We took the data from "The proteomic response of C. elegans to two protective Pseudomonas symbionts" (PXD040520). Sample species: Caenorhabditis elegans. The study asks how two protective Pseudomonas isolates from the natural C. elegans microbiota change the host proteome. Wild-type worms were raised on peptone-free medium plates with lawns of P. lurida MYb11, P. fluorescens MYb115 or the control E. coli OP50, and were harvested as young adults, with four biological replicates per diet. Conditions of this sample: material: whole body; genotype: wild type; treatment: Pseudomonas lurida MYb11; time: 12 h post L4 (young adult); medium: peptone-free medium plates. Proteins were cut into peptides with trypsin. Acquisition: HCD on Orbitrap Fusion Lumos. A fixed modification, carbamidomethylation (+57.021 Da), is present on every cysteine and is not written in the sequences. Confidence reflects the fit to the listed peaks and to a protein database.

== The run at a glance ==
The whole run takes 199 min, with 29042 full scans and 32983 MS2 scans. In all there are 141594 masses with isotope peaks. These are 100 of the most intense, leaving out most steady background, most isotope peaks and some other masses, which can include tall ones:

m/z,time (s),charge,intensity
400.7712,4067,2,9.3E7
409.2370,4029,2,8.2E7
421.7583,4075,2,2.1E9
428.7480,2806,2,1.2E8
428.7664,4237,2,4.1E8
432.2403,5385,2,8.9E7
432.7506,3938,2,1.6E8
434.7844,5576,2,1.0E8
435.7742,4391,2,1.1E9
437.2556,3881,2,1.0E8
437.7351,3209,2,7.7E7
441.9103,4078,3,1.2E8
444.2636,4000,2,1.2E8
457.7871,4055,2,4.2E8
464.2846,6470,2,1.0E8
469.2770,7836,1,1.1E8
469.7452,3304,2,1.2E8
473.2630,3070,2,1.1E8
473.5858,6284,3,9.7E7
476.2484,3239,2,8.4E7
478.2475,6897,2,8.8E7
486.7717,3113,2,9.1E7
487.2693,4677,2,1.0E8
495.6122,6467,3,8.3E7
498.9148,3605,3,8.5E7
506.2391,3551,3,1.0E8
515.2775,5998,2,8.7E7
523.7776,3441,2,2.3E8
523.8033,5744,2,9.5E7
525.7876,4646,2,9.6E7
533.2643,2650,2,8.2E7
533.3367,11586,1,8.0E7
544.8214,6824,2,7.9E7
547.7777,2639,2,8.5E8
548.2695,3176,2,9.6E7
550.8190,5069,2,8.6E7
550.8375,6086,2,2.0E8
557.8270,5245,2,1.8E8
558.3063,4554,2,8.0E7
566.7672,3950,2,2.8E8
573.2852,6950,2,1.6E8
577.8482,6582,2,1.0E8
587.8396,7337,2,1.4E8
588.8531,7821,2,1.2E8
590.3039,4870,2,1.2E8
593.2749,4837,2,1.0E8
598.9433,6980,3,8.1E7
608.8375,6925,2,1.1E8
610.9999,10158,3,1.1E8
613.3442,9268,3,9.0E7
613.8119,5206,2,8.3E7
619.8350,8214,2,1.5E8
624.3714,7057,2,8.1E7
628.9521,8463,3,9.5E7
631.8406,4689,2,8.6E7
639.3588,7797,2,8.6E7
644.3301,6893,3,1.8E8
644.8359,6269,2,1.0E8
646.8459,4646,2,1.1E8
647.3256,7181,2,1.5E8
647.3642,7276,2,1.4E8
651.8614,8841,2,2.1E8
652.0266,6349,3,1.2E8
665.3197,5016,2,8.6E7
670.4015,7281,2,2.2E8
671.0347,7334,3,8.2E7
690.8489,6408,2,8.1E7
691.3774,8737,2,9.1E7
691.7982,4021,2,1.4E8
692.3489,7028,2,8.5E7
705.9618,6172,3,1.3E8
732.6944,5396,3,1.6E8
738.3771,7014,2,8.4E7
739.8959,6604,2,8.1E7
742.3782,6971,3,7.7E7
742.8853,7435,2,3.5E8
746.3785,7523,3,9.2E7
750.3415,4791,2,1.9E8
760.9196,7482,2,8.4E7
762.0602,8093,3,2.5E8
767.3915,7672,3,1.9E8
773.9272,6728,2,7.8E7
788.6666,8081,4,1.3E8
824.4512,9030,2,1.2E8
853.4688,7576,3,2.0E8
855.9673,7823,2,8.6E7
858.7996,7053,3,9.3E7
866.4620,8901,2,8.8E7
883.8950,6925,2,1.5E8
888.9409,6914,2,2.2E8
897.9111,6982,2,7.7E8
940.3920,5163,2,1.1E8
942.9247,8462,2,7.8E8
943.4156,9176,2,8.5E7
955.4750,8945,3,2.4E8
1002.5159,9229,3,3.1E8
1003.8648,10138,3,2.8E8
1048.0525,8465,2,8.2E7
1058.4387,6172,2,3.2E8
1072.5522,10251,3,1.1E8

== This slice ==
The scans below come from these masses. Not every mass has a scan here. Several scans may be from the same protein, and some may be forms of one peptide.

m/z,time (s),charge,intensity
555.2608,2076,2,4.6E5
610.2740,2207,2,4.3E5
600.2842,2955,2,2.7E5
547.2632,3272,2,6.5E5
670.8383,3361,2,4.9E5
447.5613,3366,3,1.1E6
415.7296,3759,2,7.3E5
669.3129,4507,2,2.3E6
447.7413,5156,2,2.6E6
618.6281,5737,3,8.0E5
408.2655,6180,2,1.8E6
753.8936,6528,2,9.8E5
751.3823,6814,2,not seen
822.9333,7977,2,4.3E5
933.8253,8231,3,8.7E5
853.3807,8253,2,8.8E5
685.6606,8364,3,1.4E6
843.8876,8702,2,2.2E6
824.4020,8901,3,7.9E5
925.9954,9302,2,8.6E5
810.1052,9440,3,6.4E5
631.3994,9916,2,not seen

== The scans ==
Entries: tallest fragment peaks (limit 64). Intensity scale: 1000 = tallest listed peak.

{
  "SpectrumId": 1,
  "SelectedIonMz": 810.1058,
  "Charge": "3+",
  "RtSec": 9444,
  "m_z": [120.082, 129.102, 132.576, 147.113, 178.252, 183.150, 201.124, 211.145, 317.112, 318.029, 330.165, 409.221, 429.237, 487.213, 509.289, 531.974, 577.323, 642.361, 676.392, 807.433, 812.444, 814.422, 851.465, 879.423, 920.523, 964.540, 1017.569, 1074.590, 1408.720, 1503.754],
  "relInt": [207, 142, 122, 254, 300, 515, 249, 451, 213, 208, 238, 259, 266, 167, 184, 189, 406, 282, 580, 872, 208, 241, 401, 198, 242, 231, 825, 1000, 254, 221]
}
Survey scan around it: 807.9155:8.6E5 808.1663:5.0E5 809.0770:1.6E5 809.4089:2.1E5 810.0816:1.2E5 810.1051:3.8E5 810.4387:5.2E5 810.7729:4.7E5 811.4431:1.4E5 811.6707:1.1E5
Annotation: y1 +K at 147.113, y5 at 577.323, y6 +V at 676.392, y7 +M at 807.433, y8 +L at 920.523, y9 +P at 1017.569, y9²⁺ at 509.289, y10 +G at 1074.590, b3 +ITD at 330.165, b4 +V at 429.237, y1-H2O at 129.102, int. PL-CO at 183.150, int. VT at 201.124, int. PL at 211.145, int. GGSD at 317.112
Best hit: ITDVVNIGIGGSDLGPLMVTESLK, fairly high, 90%
Source protein: Glucose-6-phosphate isomerase (gpi-1, Q7K707)

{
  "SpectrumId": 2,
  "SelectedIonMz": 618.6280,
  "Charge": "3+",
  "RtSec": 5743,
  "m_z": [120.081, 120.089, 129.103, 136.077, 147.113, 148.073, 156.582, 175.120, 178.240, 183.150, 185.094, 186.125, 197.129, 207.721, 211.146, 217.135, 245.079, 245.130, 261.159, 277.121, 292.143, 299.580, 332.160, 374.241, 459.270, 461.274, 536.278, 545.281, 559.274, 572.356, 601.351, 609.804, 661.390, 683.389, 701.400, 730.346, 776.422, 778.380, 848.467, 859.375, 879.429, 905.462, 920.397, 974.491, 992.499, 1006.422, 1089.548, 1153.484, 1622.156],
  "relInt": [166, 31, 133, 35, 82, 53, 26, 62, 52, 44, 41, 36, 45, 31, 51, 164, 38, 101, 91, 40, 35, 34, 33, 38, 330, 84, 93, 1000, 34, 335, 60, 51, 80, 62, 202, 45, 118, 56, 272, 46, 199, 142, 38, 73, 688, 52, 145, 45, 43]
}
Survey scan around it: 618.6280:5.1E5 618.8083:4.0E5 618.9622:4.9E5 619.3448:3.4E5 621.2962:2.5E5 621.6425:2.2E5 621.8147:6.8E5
Annotation: y1 +R at 175.120, y4 +GNL at 459.270, y5 +I at 572.356, y6 +E at 701.400, y7 +F at 848.467, b5 at 559.274, b7 +GN at 730.346, b8 +E at 859.375, b9 +M(ox) at 1006.422, b10 +F at 1153.484, y6-H2O at 683.389, F immonium at 120.081
Best hit: LKDSDGNEM(ox)FEIGNLR, high, 99%
Source protein: Putative RNA polymerase II transcriptional coactivator (T13F2.2, Q94045)

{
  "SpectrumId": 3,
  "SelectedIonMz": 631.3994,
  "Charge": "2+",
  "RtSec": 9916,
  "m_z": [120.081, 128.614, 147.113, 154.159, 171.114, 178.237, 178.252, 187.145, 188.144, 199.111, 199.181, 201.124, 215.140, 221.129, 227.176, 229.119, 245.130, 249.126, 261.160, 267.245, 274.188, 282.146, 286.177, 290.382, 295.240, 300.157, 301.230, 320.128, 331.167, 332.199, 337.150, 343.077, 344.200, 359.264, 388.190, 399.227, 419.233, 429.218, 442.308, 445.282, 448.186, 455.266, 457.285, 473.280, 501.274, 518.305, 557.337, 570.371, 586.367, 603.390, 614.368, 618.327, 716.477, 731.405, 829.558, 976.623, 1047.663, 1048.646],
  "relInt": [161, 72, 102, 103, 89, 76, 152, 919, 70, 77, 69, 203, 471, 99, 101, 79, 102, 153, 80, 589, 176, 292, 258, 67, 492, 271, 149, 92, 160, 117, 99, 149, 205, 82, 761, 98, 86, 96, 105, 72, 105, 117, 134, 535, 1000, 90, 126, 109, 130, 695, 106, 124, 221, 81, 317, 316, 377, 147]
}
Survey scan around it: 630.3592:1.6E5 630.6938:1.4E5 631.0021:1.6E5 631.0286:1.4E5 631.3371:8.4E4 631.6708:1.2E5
Annotation: y1 +K at 147.113, y3 +VI at 359.264, y5 +PF at 603.390, y6 +I at 716.477, y7 +L at 829.558, y8 +F at 976.623, y9 +A at 1047.663, b2 +TL at 215.140, b3 +A at 286.177, y5-NH3 at 586.367, a2 at 187.145, int. LAF at 332.199, int. PFV at 344.200, int. LAFL at 445.282, int. IPFV at 457.285, F immonium at 120.081
Best hit: TLAFLIPFVIK, high, 99%
Source protein: ATP-dependent RNA helicase glh-4 (glh-4, O76743)

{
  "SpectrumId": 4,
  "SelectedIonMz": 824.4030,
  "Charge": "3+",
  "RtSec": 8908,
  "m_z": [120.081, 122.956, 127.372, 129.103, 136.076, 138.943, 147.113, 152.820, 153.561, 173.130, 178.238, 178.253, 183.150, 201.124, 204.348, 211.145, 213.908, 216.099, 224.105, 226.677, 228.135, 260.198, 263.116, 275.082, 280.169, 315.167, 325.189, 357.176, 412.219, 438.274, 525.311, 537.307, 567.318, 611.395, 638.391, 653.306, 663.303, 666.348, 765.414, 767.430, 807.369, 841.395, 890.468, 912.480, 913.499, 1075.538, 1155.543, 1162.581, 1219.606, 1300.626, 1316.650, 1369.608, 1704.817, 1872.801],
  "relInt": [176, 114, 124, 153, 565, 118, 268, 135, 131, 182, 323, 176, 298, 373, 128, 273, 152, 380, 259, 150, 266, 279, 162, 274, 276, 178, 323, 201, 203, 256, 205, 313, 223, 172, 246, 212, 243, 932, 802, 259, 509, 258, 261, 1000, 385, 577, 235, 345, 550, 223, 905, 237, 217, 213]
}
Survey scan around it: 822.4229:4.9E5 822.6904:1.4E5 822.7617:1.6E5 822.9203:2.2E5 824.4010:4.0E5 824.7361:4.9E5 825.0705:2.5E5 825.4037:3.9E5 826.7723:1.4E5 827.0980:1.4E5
Annotation: y1 +K at 147.113, y2 +I at 260.198, y4 +NY at 537.307, y5 +E at 666.348, y6 +V at 765.414, y7 +F at 912.480, y8 +Y at 1075.538, y9 +S at 1162.581, y10 +G at 1219.606, y11 +P at 1316.650, b2 +IS at 201.124, b5 +PIN at 525.311, b6 +L at 638.391, b7 +E at 767.430, b10 +NCN at 1155.543, y1-H2O at 129.103, b3-H2O at 280.169, a2 at 173.130, int. PI-CO at 183.150, int. PI at 211.145, int. IN at 228.135, int. NC at 275.082, int. PIN at 325.189, int. NLE at 357.176, int. SPIN at 412.219, int. PINL at 438.274, int. PINLE at 567.318, F immonium at 120.081, Y immonium at 136.076
Best hit: ISPINLENCNPGSYFVENYIK, high, 99%
Source protein: Abnormal cell migration protein 18-like fibronectin type I domain-containing protein (CELE_F25E2.2, G4SF79)

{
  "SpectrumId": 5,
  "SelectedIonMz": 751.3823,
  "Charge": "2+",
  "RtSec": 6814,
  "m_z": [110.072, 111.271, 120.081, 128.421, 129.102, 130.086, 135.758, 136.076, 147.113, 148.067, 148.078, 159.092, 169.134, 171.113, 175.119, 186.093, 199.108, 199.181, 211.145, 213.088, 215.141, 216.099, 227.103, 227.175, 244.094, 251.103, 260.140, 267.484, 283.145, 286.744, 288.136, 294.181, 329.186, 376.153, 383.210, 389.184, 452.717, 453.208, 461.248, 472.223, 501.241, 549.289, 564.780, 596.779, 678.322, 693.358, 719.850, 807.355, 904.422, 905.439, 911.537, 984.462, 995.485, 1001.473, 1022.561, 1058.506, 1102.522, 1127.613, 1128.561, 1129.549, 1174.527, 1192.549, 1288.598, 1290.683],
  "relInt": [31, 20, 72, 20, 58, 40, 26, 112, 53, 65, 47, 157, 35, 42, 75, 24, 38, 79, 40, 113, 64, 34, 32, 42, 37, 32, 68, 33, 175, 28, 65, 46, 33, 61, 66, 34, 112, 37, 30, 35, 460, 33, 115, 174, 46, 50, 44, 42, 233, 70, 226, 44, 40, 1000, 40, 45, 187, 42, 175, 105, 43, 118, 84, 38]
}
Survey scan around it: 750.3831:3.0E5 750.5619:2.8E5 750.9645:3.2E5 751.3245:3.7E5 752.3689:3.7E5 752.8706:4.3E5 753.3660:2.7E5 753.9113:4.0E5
Annotation: nothing assigned
Best hit: no reliable match

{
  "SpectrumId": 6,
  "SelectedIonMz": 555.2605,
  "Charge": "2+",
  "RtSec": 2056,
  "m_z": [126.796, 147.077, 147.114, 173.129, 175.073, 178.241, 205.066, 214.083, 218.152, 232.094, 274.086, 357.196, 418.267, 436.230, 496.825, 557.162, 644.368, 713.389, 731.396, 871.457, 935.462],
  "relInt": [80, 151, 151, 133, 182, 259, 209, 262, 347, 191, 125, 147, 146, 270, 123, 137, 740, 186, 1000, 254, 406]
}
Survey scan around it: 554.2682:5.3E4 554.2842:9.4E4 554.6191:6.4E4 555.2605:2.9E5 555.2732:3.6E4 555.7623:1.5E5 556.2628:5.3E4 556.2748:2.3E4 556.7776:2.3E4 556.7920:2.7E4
Annotation: y1 +K at 147.114, y2 +A at 218.152, y4 +SI at 418.267, y6 +PE at 644.368, y7 +S at 731.396, y9 +GM(ox) at 935.462, b2 +SS at 175.073, b3 +G at 232.094, y7-H2O at 713.389, y7-H2O²⁺ at 357.196, y9-CH4SO at 871.457, b3-H2O at 214.083, a2 at 147.077, int. GM(ox) at 205.066
Best hit: SSGM(ox)SPESIAK, high, 99%
Source protein: Glucose-6-phosphate isomerase (gpi-1, Q7K707)

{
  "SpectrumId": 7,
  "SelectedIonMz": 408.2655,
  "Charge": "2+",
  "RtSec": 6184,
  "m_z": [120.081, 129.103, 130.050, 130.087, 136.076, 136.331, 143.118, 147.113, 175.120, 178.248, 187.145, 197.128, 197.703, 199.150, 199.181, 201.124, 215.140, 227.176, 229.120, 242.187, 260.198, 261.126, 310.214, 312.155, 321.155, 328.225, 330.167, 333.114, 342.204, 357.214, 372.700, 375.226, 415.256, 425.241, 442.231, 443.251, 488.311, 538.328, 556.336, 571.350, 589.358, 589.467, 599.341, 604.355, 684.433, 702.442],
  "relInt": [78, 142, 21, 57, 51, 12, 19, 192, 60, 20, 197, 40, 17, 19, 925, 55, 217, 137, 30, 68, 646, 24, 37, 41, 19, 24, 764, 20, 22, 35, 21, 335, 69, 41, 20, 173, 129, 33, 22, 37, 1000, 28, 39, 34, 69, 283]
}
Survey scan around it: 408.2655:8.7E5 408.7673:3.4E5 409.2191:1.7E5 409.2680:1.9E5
Annotation: y1 +K at 147.113, y2 +L at 260.198, y3 +D at 375.226, y4 +L at 488.311, y5 +T at 589.358, y6 +I at 702.442, b2 +II at 227.176, b3 +T at 328.225, b5 +LD at 556.336, y1-H2O at 129.103, y1-NH3 at 130.087, y2-H2O at 242.187, y3-H2O at 357.214, y5-H2O at 571.350, y6-H2O at 684.433, b3-H2O at 310.214, b5-H2O at 538.328, a2 at 199.181, int. IT-CO at 187.145, int. IT-H2O at 197.128, int. LD-CO at 201.124, int. IT at 215.140, int. LD at 229.120, int. TLD-H2O at 312.155, int. TLD at 330.167, int. LDL at 342.204, int. ITLD at 443.251
Best hit: IITLDLK, high, 99%
Source protein: Hydroxysteroid dehydrogenase-like protein 2 (dhs-6, Q09979)

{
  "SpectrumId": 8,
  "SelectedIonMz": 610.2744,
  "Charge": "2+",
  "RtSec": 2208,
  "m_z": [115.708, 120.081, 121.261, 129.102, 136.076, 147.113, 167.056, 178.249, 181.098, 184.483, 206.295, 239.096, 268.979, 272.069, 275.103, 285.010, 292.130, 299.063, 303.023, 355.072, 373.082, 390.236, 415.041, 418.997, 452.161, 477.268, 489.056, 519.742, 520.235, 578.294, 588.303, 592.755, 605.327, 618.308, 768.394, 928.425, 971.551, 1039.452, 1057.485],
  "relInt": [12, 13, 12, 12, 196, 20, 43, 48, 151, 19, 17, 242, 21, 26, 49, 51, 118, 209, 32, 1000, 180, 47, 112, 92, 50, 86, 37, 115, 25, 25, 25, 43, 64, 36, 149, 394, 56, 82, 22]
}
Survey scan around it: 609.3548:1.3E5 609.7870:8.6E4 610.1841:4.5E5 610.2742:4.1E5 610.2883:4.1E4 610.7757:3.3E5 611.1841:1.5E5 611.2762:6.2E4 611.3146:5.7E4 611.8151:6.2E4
Annotation: y1 +K at 147.113, y4 +GSV at 390.236, y5 +S at 477.268, y6 +Q at 605.327, y7 +Y at 768.394, y8 +C at 928.425, b2 +YQ at 292.130, b3 +C at 452.161, y1-H2O at 129.102, y6-NH3 at 588.303, y9-NH3 at 1039.452, y9-H2O²⁺ at 519.742, y9-NH3²⁺ at 520.235, b2-NH3 at 275.103, Y immonium at 136.076
Best hit: YQCYQSGSVK, high, 99%
Source protein: Abnormal cell migration protein 18-like fibronectin type I domain-containing protein (CELE_F25E2.2, G4SF79)

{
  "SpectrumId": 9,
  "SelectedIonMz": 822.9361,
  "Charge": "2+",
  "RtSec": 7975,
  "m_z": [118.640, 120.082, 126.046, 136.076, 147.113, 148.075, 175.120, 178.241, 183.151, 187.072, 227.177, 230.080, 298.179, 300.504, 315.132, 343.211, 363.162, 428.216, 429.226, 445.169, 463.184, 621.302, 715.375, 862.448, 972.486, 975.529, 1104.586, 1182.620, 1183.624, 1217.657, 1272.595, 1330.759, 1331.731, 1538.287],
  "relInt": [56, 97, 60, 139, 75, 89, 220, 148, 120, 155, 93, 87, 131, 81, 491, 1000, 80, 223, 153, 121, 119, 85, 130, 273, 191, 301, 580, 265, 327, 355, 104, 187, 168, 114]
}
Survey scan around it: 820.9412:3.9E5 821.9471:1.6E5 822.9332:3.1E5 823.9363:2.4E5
Annotation: y1 +R at 175.120, y3 +PA at 343.211, y6 +EKD at 715.375, y7 +F at 862.448, y8 +L at 975.529, y9 +E at 1104.586, y10 +L at 1217.657, b2 +DA at 187.072, b3 +Q at 315.132, b4 +L at 428.216, int. LL at 227.177, F immonium at 120.082
Best hit: DAQLLELFEKDPAR, high, 99%
Source protein: Glucose-6-phosphate isomerase (gpi-1, Q7K707)

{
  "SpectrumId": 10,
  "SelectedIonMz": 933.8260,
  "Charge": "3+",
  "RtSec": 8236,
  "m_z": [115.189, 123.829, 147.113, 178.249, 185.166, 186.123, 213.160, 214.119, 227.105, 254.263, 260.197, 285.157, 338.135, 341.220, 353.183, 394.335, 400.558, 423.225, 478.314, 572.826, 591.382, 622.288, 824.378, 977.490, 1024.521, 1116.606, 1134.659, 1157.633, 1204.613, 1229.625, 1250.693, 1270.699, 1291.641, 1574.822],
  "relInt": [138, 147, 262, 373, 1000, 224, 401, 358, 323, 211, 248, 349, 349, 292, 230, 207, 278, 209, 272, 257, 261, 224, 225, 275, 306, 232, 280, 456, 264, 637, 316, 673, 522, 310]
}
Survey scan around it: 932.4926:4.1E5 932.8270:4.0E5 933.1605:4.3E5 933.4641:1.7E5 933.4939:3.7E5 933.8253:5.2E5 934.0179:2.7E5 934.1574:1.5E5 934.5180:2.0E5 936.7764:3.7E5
Annotation: y1 +K at 147.113, y2 +I at 260.197, y5 +IAF at 591.382, y11 at 1134.659, y15 at 1574.822, y24²⁺ at 1229.625, b2 +VI at 213.160, b3 +Q at 341.220, b10 at 1024.521, a2 at 185.166, int. NGL at 285.157
Best hit: VIQPELASADTVTSHDASTNGLIAFIK via the M+1 peak, fairly high, 90%
Source protein: Glucose-6-phosphate isomerase (gpi-1, Q7K707)

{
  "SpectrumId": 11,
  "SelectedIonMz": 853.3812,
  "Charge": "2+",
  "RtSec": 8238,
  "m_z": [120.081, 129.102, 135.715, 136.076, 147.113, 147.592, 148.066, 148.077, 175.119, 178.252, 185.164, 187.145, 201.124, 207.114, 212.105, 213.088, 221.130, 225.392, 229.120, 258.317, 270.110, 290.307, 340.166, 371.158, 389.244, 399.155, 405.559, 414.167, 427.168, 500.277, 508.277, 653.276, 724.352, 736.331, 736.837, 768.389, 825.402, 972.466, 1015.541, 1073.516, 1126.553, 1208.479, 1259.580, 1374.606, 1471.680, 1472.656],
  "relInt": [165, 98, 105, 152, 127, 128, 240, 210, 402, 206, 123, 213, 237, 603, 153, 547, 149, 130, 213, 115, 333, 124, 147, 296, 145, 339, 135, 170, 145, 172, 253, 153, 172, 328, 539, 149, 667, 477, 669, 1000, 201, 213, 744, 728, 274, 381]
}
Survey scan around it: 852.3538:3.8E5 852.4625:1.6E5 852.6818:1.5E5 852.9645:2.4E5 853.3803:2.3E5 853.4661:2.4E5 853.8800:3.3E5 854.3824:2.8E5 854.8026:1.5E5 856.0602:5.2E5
Annotation: y1 +R at 175.119, y5 at 724.352, y6 +T at 825.402, y7 +F at 972.466, y8 +T at 1073.516, y10 +GE at 1259.580, y11 +D at 1374.606, y12 +P at 1471.680, y12²⁺ at 736.331, a2 at 207.114, int. PD at 213.088, int. PDG at 270.110, int. PDGE at 399.155, F immonium at 120.081, y12²⁺+i at 736.837
Best hit: SFPDGETFTCFIER, high, 99%
Source protein: Abnormal cell migration protein 18-like fibronectin type I domain-containing protein (CELE_F25E2.2, G4SF79)

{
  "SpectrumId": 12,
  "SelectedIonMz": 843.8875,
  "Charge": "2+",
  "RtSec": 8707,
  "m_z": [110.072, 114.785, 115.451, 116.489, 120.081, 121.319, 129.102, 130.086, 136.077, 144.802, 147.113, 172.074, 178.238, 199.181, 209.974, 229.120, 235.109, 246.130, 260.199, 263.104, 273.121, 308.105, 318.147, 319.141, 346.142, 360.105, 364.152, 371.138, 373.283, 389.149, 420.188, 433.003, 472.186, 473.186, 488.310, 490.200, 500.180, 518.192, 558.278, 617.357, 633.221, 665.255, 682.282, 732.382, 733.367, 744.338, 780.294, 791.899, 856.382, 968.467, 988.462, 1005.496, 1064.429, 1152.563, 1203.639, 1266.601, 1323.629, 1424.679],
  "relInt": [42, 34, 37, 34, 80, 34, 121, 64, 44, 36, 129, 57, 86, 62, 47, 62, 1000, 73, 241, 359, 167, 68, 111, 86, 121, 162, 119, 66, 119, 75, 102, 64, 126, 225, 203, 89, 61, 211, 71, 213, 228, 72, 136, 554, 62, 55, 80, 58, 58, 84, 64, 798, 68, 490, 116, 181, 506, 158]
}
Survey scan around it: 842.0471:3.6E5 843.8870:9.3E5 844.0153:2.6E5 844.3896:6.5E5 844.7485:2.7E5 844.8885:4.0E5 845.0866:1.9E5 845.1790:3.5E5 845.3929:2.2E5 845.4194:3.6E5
Annotation: y1 +K at 147.113, y2 +L at 260.199, y3 +I at 373.283, y4 +D at 488.310, y5 +E at 617.357, y6 +D at 732.382, y8 +CI at 1005.496, y9 +F at 1152.563, y10 +N at 1266.601, y11 +G at 1323.629, y12 +T at 1424.679, b2 +DF at 263.104, b3 +T at 364.152, b6 +GNF at 682.282, y1-H2O at 129.102, y1-NH3 at 130.086, y8-NH3 at 988.462, b3-H2O at 346.142, b5-NH3 at 518.192, b6-NH3 at 665.255, a2 at 235.109, int. GN at 172.074, int. ID at 229.120, int. TGN at 273.121, int. FC at 308.105, int. GNF at 319.141, int. DED at 360.105, int. CID at 389.149, int. FTGN at 420.188, int. IDED at 473.186, F immonium at 120.081
Best hit: DFTGNFCIDEDILK, high, 99%
Source protein: Hydroxysteroid dehydrogenase-like protein 2 (dhs-6, Q09979)

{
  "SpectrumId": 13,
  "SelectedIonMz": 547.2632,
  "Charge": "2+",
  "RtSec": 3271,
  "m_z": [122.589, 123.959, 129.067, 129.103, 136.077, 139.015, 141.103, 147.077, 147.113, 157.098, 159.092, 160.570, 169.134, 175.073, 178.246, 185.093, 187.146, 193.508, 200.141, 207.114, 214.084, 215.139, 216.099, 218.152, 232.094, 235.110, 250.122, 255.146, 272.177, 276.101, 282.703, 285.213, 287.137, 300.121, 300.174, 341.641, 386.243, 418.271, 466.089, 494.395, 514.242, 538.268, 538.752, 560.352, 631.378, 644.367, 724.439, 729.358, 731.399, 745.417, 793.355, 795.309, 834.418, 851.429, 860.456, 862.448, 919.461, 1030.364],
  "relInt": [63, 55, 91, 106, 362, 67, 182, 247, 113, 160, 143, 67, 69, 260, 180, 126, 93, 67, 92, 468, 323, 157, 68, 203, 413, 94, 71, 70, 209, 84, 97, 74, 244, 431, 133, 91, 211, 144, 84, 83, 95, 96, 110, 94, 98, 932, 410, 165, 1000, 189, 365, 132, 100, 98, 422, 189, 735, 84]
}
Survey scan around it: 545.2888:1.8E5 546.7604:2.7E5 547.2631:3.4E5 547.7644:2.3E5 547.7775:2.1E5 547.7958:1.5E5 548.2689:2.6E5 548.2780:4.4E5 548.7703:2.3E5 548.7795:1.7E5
Against scan 6, the neutral mass is about 15.99 Da lighter. The peaks in common include that scan's b2, b3, y1, y2, y4, y6 and y7. Shifted by that mass: that scan's y9 to 919.461.
Annotation: y1 +K at 147.113, y2 +A at 218.152, y4 +SI at 418.271, y6 +PE at 644.367, y7 +S at 731.399, y8 +M at 862.448, y9 +G at 919.461, b2 +SS at 175.073, b3 +G at 232.094, y1-H2O at 129.103, y2-H2O at 200.141, b3-H2O at 214.084, a2 at 147.077, precursor-H2O²⁺ at 538.268, precursor-NH3²⁺ at 538.752, int. SP-CO at 157.098, int. SP at 185.093
Best hit: SSGMSPESIAK, high, 99%
Source protein: Glucose-6-phosphate isomerase (gpi-1, Q7K707)

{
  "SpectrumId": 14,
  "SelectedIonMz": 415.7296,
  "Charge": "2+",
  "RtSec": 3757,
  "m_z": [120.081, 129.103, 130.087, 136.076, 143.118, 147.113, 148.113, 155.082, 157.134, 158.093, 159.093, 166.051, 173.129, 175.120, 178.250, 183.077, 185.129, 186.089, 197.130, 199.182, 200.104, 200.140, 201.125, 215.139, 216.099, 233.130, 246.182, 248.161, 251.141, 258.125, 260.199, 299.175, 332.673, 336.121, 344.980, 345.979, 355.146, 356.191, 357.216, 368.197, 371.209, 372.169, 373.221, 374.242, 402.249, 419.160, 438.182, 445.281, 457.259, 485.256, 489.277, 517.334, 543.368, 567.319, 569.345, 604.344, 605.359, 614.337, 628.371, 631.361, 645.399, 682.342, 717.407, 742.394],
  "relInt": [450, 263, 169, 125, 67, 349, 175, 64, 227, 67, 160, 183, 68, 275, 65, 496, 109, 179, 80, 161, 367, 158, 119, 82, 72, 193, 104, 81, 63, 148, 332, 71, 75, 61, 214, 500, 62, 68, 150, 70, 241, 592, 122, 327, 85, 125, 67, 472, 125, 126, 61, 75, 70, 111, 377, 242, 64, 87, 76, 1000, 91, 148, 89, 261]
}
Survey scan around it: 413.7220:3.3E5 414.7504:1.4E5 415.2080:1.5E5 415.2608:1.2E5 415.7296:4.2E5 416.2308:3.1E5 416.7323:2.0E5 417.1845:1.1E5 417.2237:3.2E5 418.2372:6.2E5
Annotation: y1 +K at 147.113, y2 +L at 260.199, y3 +N at 374.242, y4 +A at 445.281, y5 +W at 631.361, b2 +AQ at 200.104, y1-H2O at 129.103, y1-NH3 at 130.087, y3-NH3 at 357.216, y5-NH3 at 614.337, y6-NH3 at 742.394, b2-NH3 at 183.077, int. ANL at 299.175, int. WAN at 372.169, int. WANL at 485.256, W immonium at 159.093
Best hit: AQWANLK, high, 99%
Source protein: Putative RNA polymerase II transcriptional coactivator (T13F2.2, Q94045)

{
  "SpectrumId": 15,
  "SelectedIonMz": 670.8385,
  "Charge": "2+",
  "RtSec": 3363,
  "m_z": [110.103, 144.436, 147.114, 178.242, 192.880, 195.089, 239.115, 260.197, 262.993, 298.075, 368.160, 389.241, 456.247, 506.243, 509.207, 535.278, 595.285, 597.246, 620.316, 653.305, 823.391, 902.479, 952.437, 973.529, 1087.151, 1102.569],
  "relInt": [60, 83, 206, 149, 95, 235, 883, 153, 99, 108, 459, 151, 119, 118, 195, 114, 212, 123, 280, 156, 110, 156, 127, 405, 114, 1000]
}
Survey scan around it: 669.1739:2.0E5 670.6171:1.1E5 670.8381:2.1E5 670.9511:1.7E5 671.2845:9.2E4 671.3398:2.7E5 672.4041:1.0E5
Annotation: y1 +K at 147.114, y2 +I at 260.197, y3 +E at 389.241, y8 at 902.479, y9 +A at 973.529, y10 +E at 1102.569, y11²⁺ +H at 620.316, b2 +TH at 239.115, b3 +E at 368.160, b6 +AGV at 595.285, b8 +VE at 823.391, b9 +E at 952.437
Best hit: THEAGVVEEEIK, high, 99%
Source protein: Hydroxysteroid dehydrogenase-like protein 2 (dhs-6, Q09979)

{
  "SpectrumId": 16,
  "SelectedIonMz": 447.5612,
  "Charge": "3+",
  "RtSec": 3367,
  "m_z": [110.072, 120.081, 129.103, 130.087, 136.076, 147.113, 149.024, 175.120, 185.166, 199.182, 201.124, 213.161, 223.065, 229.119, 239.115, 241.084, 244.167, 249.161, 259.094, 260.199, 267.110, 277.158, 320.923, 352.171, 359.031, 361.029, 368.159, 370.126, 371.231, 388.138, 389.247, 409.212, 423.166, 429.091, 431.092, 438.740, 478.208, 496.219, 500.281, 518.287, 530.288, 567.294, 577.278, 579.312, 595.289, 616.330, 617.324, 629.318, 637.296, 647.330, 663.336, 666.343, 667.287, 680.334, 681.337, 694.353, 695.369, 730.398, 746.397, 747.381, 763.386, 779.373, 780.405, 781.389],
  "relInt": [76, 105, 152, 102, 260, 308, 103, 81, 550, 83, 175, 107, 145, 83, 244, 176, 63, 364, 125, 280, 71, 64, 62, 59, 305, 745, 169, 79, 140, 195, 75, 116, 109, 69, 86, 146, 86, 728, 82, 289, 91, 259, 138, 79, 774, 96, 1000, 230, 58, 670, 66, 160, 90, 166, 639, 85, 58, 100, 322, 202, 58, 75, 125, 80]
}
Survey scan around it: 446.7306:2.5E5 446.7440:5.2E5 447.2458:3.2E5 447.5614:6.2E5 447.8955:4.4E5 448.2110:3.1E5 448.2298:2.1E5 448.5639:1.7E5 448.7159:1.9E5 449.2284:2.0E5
The same neutral mass as scan 15, in a different charge state and at about the same time. The peaks in common include scan 15's b2, b3, b6, y1, y2 and y3.
Annotation: y1 +K at 147.113, y2 +I at 260.199, y3 +E at 389.247, y4 +E at 518.287, y5 +E at 647.330, y6 +V at 746.397, b2 +TH at 239.115, b3 +E at 368.159, b5 +AG at 496.219, b6 +V at 595.289, b7 +V at 694.353, y1-H2O at 129.103, y1-NH3 at 130.087, y3-H2O at 371.231, y5-H2O at 629.318, b5-H2O at 478.208, b6-H2O at 577.278, a6 at 567.294, int. EEE-H2O at 370.126, int. EEE at 388.138, H immonium at 110.072
Best hit: THEAGVVEEEIK, high, 99%
Source protein: Hydroxysteroid dehydrogenase-like protein 2 (dhs-6, Q09979)

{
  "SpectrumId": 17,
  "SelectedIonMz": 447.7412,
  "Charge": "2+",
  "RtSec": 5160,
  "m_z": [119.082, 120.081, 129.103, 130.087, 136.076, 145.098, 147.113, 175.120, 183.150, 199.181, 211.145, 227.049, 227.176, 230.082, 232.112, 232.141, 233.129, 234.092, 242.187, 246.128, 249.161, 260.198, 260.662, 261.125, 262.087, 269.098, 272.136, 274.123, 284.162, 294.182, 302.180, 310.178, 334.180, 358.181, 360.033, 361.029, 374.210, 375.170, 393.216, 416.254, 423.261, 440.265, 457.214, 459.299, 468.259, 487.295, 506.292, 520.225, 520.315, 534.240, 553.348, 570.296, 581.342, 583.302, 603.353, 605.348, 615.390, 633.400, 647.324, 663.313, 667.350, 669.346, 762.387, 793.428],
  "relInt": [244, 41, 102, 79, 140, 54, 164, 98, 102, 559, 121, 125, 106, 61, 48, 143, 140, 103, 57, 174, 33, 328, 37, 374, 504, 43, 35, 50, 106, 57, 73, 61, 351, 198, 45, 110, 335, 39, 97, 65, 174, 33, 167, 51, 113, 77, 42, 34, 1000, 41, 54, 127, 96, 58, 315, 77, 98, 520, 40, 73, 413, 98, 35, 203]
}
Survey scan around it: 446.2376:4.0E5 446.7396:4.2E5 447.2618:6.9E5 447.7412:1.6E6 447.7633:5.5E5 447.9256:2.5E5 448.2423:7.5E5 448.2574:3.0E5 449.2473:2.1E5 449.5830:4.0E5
Annotation: y1 +K at 147.113, y2 +L at 260.198, y3 +Y at 423.261, y4 +P at 520.315, y4²⁺ at 260.662, y5 +L at 633.400, y6 +C at 793.428, b2 +TC at 262.087, b3 +L at 375.170, y1-H2O at 129.103, y1-NH3 at 130.087, y2-H2O at 242.187, a2 at 234.092, int. LPY at 374.210, int. LPYL at 487.295, int. CLPY at 534.240, Y immonium at 136.076
Best hit: TCLPYLK, high, 99%
Source protein: Hydroxysteroid dehydrogenase-like protein 2 (dhs-6, Q09979)

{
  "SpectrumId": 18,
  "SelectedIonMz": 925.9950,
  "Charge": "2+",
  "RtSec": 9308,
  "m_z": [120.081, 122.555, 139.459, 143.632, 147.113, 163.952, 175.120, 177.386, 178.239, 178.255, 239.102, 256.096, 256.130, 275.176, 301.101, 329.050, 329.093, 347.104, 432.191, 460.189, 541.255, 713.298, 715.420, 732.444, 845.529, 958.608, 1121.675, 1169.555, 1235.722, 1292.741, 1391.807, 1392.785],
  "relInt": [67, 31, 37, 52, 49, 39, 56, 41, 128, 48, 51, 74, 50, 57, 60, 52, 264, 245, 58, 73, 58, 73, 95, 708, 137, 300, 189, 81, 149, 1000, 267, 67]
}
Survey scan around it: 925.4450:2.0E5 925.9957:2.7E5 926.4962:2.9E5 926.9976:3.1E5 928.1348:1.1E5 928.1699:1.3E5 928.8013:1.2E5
Annotation: y1 +R at 175.120, y6 at 732.444, y7 +I at 845.529, y8 +L at 958.608, y9 +Y at 1121.675, y10 +N at 1235.722, y11 +G at 1292.741, y12 +V at 1391.807, b3 +EGC at 347.104, b4 +L at 460.189, y6-NH3 at 715.420, b3-H2O at 329.093, b7-NH3 at 713.298, a4 at 432.191
Best hit: EGCLVGNYLIPLYAIR, high, 99%
Source protein: Abnormal cell migration protein 18-like fibronectin type I domain-containing protein (CELE_F25E2.2, G4SF79)

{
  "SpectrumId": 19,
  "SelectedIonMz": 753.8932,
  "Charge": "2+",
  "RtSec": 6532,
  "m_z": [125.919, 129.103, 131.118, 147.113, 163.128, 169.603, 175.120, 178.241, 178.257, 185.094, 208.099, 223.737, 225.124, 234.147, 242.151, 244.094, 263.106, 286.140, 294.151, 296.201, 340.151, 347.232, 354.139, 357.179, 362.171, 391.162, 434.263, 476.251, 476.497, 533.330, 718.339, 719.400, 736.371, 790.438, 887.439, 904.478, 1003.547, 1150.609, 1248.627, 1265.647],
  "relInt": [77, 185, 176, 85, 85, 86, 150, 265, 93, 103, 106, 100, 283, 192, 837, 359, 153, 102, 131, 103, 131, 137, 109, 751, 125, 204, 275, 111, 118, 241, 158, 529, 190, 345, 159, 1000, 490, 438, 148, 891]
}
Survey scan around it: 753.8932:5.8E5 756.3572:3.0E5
Annotation: y1 +K at 147.113, y2 +S at 234.147, y3 +L at 347.232, y4 +S at 434.263, y5 +V at 533.330, y7 +GE at 719.400, y8 +A at 790.438, y9 +N at 904.478, y10 +V at 1003.547, y11 +F at 1150.609, y12 +D at 1265.647, b2 +LQ at 242.151, b3 +D at 357.179, y1-H2O at 129.103, y9-NH3 at 887.439, y12-NH3 at 1248.627, b2-NH3 at 225.124, b3-NH3 at 340.151, int. QD at 244.094, int. DF at 263.106, int. GEV at 286.140, int. DFV at 362.171, int. QDF at 391.162
Best hit: LQDFVNAGEVSLSK, high, 99%
Source protein: ATP-dependent RNA helicase glh-4 (glh-4, O76743)

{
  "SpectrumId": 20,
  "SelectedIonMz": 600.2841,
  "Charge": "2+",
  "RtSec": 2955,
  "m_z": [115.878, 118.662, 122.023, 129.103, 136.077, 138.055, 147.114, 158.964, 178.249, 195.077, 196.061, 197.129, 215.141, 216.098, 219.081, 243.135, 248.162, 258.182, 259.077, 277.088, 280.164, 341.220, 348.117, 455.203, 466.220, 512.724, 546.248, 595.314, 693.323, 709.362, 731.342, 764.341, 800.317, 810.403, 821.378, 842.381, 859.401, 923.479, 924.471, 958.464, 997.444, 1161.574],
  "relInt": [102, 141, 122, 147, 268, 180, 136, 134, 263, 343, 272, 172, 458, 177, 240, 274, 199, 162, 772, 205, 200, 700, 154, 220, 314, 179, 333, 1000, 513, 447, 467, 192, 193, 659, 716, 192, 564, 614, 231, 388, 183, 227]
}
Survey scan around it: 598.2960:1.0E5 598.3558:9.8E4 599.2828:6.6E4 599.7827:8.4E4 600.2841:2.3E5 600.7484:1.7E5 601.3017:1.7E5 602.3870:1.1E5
Annotation: y1 +K at 147.114, y2 +T at 248.162, y5 +PSY at 595.314, y6 +N at 709.362, y7 +T at 810.403, y8 +L at 923.479, b2 +EM(ox) at 277.088, y1-H2O at 129.103, b2-H2O at 259.077, Y immonium at 136.077
Best hit: EM(ox)LTNPSYTK, high, 99%
Source protein: Putative UDP-glucuronosyltransferase ugt-47 (ugt-47, Q21706)

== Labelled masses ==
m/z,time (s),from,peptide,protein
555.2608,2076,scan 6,SSGM(ox)SPESIAK,gpi-1
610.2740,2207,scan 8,YQCYQSGSVK,Abnormal cell migration protein 18-like fibronectin type I domain-containing protein (G4SF79)
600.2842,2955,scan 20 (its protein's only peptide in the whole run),EM(ox)LTNPSYTK,ugt-47 (rests on one peptide)
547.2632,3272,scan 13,SSGMSPESIAK,gpi-1
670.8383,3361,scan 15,THEAGVVEEEIK,dhs-6
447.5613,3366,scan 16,THEAGVVEEEIK,dhs-6
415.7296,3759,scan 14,AQWANLK,T13F2.2
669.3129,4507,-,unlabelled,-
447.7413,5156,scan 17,TCLPYLK,dhs-6
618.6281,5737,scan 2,LKDSDGNEM(ox)FEIGNLR,T13F2.2
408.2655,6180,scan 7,IITLDLK,dhs-6
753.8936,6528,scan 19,LQDFVNAGEVSLSK,glh-4
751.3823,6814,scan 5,unlabelled,-
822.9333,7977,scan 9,DAQLLELFEKDPAR,gpi-1
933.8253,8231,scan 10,VIQPELASADTVTSHDASTNGLIAFIK via the M+1 peak,gpi-1
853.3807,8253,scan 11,SFPDGETFTCFIER,Abnormal cell migration protein 18-like fibronectin type I domain-containing protein (G4SF79)
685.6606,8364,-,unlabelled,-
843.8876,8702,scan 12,DFTGNFCIDEDILK,dhs-6
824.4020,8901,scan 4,ISPINLENCNPGSYFVENYIK,Abnormal cell migration protein 18-like fibronectin type I domain-containing protein (G4SF79)
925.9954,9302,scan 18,EGCLVGNYLIPLYAIR,Abnormal cell migration protein 18-like fibronectin type I domain-containing protein (G4SF79)
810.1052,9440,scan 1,ITDVVNIGIGGSDLGPLMVTESLK,gpi-1
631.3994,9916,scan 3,TLAFLIPFVIK,glh-4

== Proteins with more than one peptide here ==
- Scans 1, 6, 9, 10 and 13: 4 peptides of Glucose-6-phosphate isomerase (gpi-1, Q7K707). These scans cover residues 57-70, 183-206, 484-494 and 557-583 of its 586 residues.
- Scans 2 and 14: 2 peptides of Putative RNA polymerase II transcriptional coactivator (T13F2.2, Q94045). These scans cover residues 54-69 and 108-114 of its 124 residues.
- Scans 3 and 19: 2 peptides of ATP-dependent RNA helicase glh-4 (glh-4, O76743). These scans cover residues 787-797 and 877-890 of its 1156 residues.
- Scans 4, 8, 11 and 18: 4 peptides of Abnormal cell migration protein 18-like fibronectin type I domain-containing protein (CELE_F25E2.2, G4SF79). These scans cover residues 18-48, 110-123 and 263-278 of its 624 residues.
- Scans 7, 12, 15, 16 and 17: 4 peptides of Hydroxysteroid dehydrogenase-like protein 2 (dhs-6, Q09979). These scans cover residues 134-140, 238-251, 296-307 and 343-349 of its 418 residues.